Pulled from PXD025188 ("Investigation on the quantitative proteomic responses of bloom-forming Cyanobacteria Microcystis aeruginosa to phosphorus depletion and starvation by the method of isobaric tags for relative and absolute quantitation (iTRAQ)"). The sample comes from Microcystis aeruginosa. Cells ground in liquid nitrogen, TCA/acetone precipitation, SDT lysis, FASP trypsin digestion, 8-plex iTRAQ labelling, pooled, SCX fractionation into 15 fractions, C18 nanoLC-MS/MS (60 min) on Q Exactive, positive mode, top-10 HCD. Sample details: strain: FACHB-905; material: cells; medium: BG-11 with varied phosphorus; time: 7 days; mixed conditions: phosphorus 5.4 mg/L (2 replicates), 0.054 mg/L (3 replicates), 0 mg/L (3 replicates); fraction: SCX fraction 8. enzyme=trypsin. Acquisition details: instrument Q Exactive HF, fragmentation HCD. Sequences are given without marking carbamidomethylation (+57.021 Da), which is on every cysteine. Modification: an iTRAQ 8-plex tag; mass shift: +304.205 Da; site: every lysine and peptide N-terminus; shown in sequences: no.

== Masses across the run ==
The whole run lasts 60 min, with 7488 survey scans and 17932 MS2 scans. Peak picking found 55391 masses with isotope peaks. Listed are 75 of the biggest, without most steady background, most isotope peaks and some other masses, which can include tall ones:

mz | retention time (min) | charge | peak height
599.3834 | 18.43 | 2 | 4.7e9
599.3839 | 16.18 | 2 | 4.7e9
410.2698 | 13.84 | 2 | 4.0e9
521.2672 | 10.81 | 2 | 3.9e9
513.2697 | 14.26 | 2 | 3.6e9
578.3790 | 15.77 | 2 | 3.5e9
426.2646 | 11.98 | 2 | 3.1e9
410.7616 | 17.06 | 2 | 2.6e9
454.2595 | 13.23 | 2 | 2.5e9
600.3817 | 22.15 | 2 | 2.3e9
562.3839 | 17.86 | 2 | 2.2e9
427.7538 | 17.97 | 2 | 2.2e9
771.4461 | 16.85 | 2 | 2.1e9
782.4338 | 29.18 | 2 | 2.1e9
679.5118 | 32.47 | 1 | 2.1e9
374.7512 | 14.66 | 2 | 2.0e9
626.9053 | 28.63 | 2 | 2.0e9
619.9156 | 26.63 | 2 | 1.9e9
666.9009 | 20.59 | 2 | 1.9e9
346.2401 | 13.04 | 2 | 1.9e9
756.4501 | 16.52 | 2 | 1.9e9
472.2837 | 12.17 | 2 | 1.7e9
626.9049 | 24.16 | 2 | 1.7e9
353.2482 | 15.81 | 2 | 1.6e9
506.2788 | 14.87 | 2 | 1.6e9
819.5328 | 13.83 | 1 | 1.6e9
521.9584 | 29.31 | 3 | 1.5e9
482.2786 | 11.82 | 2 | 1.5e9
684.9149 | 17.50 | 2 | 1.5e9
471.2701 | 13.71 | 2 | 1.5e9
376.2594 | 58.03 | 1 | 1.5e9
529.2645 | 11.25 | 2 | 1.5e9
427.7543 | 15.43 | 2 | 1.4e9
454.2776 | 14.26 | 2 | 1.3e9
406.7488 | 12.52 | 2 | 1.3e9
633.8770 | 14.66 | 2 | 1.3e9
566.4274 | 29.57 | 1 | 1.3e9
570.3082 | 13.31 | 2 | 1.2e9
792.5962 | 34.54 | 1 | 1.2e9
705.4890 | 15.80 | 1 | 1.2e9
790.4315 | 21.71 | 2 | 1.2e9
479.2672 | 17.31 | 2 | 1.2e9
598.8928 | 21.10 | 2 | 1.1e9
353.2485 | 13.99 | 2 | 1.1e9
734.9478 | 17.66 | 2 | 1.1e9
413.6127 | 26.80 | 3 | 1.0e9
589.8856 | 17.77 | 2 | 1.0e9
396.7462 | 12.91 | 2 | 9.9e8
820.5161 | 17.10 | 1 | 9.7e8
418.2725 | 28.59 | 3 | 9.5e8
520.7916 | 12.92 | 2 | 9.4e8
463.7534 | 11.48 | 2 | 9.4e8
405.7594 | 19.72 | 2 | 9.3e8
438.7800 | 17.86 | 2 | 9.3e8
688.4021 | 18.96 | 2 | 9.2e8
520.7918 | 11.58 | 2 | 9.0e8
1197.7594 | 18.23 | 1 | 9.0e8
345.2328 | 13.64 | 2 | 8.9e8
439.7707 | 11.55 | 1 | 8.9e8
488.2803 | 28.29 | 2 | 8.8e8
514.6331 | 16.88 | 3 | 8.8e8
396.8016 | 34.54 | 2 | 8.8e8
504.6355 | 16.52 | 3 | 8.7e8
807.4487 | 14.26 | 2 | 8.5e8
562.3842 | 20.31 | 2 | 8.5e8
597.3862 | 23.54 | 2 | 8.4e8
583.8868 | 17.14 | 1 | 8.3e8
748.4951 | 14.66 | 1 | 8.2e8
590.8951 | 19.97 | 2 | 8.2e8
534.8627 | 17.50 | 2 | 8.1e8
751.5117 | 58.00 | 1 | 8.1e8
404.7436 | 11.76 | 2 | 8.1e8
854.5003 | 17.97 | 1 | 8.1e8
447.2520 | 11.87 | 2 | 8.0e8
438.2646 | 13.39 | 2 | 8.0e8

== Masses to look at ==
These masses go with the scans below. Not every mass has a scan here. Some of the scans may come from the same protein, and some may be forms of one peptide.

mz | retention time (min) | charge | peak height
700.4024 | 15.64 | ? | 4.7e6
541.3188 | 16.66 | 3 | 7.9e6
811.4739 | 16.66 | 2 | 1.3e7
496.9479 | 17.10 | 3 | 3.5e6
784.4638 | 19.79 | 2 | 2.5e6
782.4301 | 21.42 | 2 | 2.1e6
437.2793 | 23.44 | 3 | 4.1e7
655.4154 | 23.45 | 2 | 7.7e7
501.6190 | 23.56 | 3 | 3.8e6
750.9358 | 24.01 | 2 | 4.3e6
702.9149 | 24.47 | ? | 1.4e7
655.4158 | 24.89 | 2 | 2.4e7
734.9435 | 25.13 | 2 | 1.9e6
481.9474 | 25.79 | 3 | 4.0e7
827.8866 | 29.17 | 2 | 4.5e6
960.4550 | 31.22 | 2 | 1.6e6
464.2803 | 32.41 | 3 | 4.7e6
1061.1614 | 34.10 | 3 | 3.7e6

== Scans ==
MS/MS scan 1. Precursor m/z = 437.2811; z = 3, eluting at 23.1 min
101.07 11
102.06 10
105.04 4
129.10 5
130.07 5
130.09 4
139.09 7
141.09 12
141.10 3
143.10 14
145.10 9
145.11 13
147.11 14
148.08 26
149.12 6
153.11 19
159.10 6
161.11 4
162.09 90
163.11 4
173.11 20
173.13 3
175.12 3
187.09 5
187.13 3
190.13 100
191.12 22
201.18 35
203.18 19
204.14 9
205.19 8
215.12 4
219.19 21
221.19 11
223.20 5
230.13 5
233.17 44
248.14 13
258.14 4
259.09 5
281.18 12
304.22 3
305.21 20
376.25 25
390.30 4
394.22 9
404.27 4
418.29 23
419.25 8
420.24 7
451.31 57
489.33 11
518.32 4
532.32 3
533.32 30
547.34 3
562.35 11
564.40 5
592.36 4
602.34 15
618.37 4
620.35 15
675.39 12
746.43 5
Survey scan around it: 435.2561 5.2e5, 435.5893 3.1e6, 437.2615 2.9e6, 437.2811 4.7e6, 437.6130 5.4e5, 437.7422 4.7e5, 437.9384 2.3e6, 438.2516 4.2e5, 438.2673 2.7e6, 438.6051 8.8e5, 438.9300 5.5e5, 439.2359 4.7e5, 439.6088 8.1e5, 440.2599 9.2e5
Fragment annotation: 451.31 [y1]; 376.25 [b1]; 305.21 [intact tag]; 675.39 [b4]; 489.33 [b2]; 102.06 [Imm-E]; 746.43 [b5]; 564.40 [y2]; 618.37 [b3]
Sequence: ALEGALK, 55%; alternatively ALEGAIK, 35%

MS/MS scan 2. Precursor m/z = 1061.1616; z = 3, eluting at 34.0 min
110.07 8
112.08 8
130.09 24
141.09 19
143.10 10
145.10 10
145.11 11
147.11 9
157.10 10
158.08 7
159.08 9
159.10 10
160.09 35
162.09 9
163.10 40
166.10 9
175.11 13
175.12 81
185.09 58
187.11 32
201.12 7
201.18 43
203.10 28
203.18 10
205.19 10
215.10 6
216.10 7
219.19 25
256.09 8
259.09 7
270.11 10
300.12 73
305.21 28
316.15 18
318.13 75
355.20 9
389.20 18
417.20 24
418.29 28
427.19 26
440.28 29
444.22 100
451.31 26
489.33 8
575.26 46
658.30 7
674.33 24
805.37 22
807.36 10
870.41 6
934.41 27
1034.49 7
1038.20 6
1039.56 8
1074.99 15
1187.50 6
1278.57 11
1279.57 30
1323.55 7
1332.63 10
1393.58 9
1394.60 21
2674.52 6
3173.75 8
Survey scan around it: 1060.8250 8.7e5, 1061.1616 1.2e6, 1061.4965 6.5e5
Fragment annotation: 444.22 [y4]; 175.12 [y1]; 575.26 [y5]; 1279.57 [y24²⁺]; 934.41 [y8]; 427.19 [y4-NH3]; 674.33 [y6]; 417.20 [TDVT internal]; 805.37 [y7]; 316.15 [TDV internal]; 1278.57 [y12]; 270.11 [PGD internal]
Sequence: TTDVTGTIQDYTADDGSTVEMVMPGDR at M+2, 90%

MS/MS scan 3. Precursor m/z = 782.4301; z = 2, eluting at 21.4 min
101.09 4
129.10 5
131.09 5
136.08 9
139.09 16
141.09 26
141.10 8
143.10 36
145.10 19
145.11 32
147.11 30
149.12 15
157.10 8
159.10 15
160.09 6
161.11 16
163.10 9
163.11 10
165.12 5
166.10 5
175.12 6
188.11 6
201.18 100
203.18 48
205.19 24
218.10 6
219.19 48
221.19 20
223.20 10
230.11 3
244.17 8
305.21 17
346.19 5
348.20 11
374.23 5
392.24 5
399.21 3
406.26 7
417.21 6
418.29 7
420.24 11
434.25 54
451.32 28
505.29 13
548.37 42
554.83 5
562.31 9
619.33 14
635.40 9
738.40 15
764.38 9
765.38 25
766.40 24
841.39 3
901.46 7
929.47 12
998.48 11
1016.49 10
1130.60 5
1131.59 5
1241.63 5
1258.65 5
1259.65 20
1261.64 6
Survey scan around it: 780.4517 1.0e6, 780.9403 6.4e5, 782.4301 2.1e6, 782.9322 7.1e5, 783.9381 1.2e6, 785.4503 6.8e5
Fragment annotation: 434.25 [b1]; 548.37 [y2]; 451.32 [y1]; 766.40 [b5]; 305.21 [intact tag]; 738.40 [a5]; 619.33 [b4]; 505.29 [b2]; 929.47 [b6]; 998.48 [b7-H2O]; 1016.49 [b7]; 562.31 [b3]; 635.40 [y3]; 136.08 [Imm-Y]; 406.26 [a1]; 901.46 [a6]; 1130.60 [y8]
Sequence: EAGGFYSPK, 98%

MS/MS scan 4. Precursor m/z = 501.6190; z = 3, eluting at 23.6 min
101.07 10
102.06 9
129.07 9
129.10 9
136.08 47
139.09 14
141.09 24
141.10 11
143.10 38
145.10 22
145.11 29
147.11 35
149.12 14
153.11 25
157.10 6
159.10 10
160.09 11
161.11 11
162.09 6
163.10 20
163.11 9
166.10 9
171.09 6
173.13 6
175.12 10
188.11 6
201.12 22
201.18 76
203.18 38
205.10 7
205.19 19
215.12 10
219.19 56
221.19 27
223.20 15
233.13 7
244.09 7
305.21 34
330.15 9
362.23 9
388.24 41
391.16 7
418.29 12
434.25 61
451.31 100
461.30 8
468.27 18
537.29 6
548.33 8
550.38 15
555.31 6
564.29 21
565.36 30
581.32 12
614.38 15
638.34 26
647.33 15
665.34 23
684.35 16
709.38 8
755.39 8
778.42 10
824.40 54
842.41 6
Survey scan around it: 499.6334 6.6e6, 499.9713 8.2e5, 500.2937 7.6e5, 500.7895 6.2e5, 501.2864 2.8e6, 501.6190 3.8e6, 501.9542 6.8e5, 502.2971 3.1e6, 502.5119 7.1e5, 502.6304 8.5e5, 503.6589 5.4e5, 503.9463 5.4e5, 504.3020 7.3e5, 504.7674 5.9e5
Fragment annotation: 451.31 [y1]; 434.25 [b1]; 824.40 [b5]; 305.21 [intact tag]; 565.36 [y2]; 638.34 [b3]; 581.32 [b2]; 102.06 [Imm-E]; 548.33 [y2-NH3]; 709.38 [b4]; 391.16 [FGAD internal]; 244.09 [GAD internal]
Sequence: EFGADINK at M+1, 99%

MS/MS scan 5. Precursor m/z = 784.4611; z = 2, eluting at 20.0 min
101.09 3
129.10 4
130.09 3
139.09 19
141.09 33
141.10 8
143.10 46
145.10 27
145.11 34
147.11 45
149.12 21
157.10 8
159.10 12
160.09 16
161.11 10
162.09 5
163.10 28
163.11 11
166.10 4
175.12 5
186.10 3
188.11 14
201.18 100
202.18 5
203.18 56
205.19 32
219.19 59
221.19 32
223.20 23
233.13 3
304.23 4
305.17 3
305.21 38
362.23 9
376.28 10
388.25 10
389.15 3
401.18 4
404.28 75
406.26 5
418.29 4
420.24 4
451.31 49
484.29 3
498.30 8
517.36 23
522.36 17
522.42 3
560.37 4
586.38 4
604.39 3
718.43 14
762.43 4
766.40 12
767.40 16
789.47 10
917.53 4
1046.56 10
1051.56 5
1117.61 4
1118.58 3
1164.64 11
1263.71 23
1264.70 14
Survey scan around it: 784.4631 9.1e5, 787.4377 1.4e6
Fragment annotation: 404.28 [b1]; 451.31 [y1]; 305.21 [intact tag]; 517.36 [b2]; 522.36 [y2]; 718.43 [b4]; 1164.64 [y8]; 376.28 [a1]; 1046.56 [b7]; 789.47 [b5]; 1051.56 [y7]; 1117.61 [b8]; 917.53 [b6]; 586.38 [b3-H2O]; 762.43 [y4-NH3]; 604.39 [b3]
Sequence: VLSNAQEAK, 99%

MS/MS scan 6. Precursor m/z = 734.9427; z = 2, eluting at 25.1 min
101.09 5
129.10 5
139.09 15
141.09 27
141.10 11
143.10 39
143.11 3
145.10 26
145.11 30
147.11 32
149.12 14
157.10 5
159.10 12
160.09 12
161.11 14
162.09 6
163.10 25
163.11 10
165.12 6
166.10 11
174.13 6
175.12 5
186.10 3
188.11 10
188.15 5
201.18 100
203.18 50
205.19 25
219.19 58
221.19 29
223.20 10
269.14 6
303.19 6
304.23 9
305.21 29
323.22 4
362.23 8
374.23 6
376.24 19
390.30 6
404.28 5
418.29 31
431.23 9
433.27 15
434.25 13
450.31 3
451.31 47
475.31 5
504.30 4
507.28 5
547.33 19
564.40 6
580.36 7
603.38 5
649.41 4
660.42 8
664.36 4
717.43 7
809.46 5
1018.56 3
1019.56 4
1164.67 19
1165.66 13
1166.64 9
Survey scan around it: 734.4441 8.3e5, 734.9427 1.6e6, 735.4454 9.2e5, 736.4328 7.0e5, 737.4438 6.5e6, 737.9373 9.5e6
Fragment annotation: 451.31 [y1]; 418.29 [b1]; 305.21 [intact tag]; 547.33 [b2]; 660.42 [b3]; 580.36 [y2]; 390.30 [a1]; 809.46 [y4]; 1018.56 [b6]
Sequence: LELTQEK, 30%

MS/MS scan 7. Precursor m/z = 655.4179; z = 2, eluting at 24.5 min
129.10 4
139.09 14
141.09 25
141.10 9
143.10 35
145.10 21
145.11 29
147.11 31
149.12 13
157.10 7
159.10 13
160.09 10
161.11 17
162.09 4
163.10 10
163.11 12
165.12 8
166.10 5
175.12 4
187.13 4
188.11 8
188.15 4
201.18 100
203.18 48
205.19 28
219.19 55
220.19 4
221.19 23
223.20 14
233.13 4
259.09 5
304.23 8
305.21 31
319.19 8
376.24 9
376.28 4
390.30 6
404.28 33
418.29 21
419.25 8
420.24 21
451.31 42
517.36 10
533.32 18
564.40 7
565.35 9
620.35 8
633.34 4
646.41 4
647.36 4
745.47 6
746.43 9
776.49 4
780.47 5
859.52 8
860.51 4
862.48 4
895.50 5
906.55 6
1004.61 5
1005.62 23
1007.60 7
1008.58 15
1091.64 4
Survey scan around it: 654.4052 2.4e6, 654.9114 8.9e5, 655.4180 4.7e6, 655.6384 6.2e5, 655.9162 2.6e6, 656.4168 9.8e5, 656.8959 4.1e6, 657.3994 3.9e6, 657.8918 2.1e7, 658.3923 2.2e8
Fragment annotation: no assignments
Sequence: no confident match

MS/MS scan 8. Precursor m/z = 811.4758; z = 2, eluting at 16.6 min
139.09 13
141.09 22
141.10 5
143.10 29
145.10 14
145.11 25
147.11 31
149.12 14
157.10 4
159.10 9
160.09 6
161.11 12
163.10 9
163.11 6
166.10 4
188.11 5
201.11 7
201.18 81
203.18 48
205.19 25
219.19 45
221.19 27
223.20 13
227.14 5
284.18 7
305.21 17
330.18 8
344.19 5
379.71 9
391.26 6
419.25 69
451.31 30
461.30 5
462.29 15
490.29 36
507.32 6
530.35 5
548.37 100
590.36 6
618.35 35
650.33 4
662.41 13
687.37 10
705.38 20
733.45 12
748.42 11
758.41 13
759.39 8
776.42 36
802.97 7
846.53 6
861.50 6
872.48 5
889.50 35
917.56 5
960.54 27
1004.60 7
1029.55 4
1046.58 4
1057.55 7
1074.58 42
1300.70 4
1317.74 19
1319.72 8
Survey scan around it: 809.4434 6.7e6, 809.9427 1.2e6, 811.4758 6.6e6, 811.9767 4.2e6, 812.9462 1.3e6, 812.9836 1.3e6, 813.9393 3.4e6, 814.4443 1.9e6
Fragment annotation: 548.37 [y2]; 419.25 [b1]; 1074.58 [b8]; 776.42 [b5]; 490.29 [b2]; 889.50 [b6]; 618.35 [b3]; 451.31 [y1]; 960.54 [b7]; 705.38 [b4]; 305.21 [intact tag]; 462.29 [a2]; 758.41 [b5-H2O]; 662.41 [y3]; 733.45 [y4]; 748.42 [a5]; 687.37 [b4-H2O]; 759.39 [b5-NH3]; 1057.55 [b8-NH3]; 1004.60 [y7]; 391.26 [a1]; 590.36 [a3]; 846.53 [y5]; 861.50 [a6]; 530.35 [y2-H2O]; 872.48 [b6-NH3]; 917.56 [y6]; 1046.58 [a8]
Sequence: NAQSALANPK, 99%

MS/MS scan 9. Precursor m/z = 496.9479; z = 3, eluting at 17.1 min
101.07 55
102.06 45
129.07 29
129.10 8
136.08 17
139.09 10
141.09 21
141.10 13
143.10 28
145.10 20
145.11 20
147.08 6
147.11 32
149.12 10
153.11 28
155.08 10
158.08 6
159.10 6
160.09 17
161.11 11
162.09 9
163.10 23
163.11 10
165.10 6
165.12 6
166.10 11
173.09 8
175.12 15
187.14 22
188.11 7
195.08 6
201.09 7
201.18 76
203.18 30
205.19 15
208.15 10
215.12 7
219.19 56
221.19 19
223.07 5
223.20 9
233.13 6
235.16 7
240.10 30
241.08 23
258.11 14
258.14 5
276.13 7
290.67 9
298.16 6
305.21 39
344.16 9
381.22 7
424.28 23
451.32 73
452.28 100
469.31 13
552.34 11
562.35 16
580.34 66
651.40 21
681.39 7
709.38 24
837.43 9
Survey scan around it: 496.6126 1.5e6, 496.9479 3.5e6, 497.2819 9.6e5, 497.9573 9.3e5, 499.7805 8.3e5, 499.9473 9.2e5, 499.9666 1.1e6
Fragment annotation: 452.28 [b1]; 451.32 [y1]; 580.34 [b2]; 101.07 [Imm-Q]; 102.06 [Imm-E]; 305.21 [intact tag]; 709.38 [b3]; 424.28 [a1]; 651.40 [y3]; 562.35 [y2-H2O]; 552.34 [a2]; 837.43 [b4]; 681.39 [a3]; 381.22 [y4-H2O²⁺]
Sequence: FQEQAEK at M+1, 95%

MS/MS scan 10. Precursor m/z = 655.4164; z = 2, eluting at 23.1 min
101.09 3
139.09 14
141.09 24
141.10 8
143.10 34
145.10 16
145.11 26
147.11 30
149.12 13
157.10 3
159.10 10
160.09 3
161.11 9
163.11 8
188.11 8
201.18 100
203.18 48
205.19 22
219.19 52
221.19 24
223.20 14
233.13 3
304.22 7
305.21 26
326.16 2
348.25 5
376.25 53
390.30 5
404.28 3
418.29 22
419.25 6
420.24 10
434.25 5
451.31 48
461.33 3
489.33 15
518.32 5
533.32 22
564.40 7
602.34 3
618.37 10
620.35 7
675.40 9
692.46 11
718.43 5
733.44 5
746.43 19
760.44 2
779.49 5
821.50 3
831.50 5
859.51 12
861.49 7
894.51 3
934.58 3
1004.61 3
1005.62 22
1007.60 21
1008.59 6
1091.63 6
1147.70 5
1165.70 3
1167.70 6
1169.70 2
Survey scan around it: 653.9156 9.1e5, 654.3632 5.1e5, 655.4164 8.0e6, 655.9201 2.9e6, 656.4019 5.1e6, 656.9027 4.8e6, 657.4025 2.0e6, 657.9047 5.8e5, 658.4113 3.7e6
Fragment annotation: 376.25 [b1]; 451.31 [y1]; 305.21 [intact tag]; 746.43 [b5]; 489.33 [b2]; 859.51 [b6]; 692.46 [y4]; 618.37 [b3]; 675.40 [b4]; 564.40 [y2]; 348.25 [a1]; 461.33 [a2]; 821.50 [y5]; 934.58 [y6]
Sequence: ALEGALK, 60%; alternatively ALEGAIK, 40%

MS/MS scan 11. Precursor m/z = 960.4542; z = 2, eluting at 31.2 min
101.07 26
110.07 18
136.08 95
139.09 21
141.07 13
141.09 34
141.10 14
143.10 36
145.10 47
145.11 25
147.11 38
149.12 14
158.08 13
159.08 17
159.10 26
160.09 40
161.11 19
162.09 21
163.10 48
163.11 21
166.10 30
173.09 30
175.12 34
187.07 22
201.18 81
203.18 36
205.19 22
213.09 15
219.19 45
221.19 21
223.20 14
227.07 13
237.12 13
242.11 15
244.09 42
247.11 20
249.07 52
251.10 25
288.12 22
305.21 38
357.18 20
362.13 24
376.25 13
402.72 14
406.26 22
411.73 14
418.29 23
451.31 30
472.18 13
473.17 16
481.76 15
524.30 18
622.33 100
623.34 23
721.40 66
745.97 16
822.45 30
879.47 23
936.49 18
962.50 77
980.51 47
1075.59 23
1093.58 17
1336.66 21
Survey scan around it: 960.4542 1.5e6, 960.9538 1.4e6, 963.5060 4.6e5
Fragment annotation: 622.33 [b3]; 136.08 [Imm-Y]; 962.50 [b7-H2O]; 721.40 [b4]; 249.07 [y2]; 980.51 [b7]; 305.21 [intact tag]; 822.45 [b5]; 101.07 [Imm-Q]; 1075.59 [b8-H2O]; 879.47 [b6]; 288.12 [TAD internal]; 406.26 [b1]; 357.18 [IQD internal]
Sequence: TTDVTGTIQDYTADD, 99%

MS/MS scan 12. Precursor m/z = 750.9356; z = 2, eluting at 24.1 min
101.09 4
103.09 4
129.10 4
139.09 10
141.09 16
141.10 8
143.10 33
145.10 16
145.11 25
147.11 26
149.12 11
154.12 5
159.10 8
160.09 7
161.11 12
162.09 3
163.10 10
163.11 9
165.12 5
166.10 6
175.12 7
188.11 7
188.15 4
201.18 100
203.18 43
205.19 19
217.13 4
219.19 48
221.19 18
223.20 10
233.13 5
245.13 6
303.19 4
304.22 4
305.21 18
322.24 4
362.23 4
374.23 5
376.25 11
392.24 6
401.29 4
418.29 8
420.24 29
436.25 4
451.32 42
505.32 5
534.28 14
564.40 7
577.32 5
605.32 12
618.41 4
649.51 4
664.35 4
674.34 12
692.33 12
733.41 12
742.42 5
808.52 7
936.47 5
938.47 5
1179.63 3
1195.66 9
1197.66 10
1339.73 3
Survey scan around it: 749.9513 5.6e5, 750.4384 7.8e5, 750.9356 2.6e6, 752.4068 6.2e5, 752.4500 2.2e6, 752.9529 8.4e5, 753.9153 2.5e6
Fragment annotation: 451.32 [y1]; 420.24 [b1]; 305.21 [intact tag]; 534.28 [b2]; 605.32 [b3]; 674.34 [b4-H2O]; 808.52 [y4]; 564.40 [y2]; 392.24 [a1]; 577.32 [a3]; 936.47 [b6]
Sequence: DNASPFLK at M+1, 99%

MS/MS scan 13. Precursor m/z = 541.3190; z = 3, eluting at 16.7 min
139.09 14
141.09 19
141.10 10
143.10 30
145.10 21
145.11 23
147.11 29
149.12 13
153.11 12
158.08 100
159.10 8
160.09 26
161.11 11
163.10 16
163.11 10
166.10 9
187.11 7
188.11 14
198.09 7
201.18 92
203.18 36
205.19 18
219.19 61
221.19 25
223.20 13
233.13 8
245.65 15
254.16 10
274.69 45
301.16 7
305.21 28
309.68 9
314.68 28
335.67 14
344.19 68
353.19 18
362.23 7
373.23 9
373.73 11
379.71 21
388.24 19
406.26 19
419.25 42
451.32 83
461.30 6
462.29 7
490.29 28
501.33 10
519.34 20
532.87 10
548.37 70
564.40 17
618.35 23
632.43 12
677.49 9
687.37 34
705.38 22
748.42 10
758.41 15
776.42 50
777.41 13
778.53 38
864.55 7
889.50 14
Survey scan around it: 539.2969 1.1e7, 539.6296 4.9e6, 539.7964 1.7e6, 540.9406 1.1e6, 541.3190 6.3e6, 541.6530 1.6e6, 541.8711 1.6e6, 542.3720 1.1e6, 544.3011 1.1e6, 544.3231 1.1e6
The same neutral mass as scan 8, at another charge and at about the same time. Shared peaks include scan 8's b1, b2, b3, b4, b5, b6, y1 and y2.
Fragment annotation: 451.32 [y1]; 548.37 [y2]; 776.42 [b5]; 274.69 [y2²⁺]; 419.25 [b1]; 687.37 [b4-H2O]; 490.29 [b2]; 305.21 [intact tag]; 618.35 [b3]; 705.38 [b4]; 758.41 [b5-H2O]; 889.50 [b6]; 748.42 [a5]; 462.29 [a2]
Sequence: NAQSALANPK, 99%

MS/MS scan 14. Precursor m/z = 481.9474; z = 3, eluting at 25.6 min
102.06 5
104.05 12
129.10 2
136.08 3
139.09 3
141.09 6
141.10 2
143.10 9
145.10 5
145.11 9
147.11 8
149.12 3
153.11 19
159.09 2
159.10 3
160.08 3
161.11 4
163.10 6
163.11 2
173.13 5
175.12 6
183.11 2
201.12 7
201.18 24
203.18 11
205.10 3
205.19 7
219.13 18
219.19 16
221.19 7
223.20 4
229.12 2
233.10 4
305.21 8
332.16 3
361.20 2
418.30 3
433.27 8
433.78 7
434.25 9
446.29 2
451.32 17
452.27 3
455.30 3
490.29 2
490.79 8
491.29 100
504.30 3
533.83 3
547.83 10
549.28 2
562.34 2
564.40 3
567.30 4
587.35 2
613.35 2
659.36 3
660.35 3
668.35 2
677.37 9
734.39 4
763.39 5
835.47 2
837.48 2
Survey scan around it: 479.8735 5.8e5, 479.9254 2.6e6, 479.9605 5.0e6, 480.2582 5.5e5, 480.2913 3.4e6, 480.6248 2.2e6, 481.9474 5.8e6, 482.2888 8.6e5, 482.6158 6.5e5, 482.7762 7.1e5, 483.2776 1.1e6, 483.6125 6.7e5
Fragment annotation: 491.29 [b3²⁺]; 219.13 [y2]; 104.05 [Imm-M]; 547.83 [b4²⁺]; 434.25 [b1]; 305.21 [intact tag]; 201.12 [y2-H2O]; 433.78 [b2²⁺]; 102.06 [Imm-E]; 332.16 [y3-H2O]; 613.35 [b5²⁺]
Sequence: EKDIMTV, 50%

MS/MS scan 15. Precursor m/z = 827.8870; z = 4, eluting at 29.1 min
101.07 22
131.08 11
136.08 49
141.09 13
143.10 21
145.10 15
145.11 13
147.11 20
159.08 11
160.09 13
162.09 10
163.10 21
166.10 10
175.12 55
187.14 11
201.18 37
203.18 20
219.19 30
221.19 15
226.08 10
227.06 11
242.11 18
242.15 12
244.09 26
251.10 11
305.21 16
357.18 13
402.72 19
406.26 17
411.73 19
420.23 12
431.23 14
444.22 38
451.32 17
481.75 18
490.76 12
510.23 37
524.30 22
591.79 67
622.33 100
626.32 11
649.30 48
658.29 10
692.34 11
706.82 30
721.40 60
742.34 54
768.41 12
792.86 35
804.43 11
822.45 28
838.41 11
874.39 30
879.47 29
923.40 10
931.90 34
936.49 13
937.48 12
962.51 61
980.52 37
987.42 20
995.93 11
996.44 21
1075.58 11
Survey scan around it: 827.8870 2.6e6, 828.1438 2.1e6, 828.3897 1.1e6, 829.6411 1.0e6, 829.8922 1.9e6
Fragment annotation: 622.33 [b3]; 962.51 [b7-H2O]; 721.40 [b4]; 136.08 [Imm-Y]; 980.52 [b7]; 879.47 [b6]; 822.45 [b5]; 101.07 [Imm-Q]; 406.26 [b1]; 305.21 [intact tag]; 357.18 [IQD internal]; 804.43 [b5-H2O]; 1075.58 [b8-H2O]
Sequence: TTDVTGTIQDYTADDGSTVEM(+15.99)VMPGDRI, 35%; alternatively TTDVTGTIQDYTADDGSTVEMVM(+15.99)PGDRI, 25%

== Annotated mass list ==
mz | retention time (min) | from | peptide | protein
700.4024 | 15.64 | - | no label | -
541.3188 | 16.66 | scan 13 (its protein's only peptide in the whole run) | NAQSALANPK | Two-component sensor histidine kinase (B0JQ17) (rests on one peptide)
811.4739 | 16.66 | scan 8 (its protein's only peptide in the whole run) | NAQSALANPK | Two-component sensor histidine kinase (B0JQ17) (rests on one peptide)
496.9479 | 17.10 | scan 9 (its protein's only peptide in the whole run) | FQEQAEK at M+1 | tig (rests on one peptide)
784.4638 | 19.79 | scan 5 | VLSNAQEAK | glmS
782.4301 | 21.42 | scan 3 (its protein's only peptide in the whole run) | EAGGFYSPK | Penicillin-binding protein (B0JTZ0) (rests on one peptide)
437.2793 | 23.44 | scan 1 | ALEGALK (I or L uncertain) | glmS
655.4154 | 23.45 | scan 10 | ALEGALK (I or L uncertain) | glmS
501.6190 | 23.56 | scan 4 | EFGADINK at M+1 | Ankyrin repeat domain-containing protein 50 (B0JTI1)
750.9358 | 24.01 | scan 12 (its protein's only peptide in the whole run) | DNASPFLK at M+1 | Uncharacterized protein (B0JXA6) (rests on one peptide)
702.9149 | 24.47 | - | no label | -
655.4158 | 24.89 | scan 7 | no label | -
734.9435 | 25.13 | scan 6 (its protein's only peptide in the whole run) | LELTQEK (only a guess) | mcyB, if the peptide is right (rests on one peptide)
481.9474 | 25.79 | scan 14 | EKDIMTV (uncertain) | frr, if the peptide is right
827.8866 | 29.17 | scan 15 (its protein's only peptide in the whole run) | TTDVTGTIQDYTADDGSTVEM(+15.99)VMPGDRI (only a guess) | tuf, if the peptide is right (rests on one peptide)
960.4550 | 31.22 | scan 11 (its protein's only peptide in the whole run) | TTDVTGTIQDYTADD | tuf (rests on one peptide)
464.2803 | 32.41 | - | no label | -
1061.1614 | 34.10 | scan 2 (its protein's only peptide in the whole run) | TTDVTGTIQDYTADDGSTVEMVMPGDR at M+2 | tuf (rests on one peptide)

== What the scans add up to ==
- Scans 1, 5 and 10: 2 peptides of Glutamine--fructose-6-phosphate aminotransferase [isomerizing] (glmS, B0JIM9). These scans cover residues 504-510 and 554-562 of its 633 residues.
- Scans 2 and 11: 2 peptides of Elongation factor Tu (tuf, B0JSE0). These scans cover residues 345-371 of its 409 residues. Scan 15 may belong here too.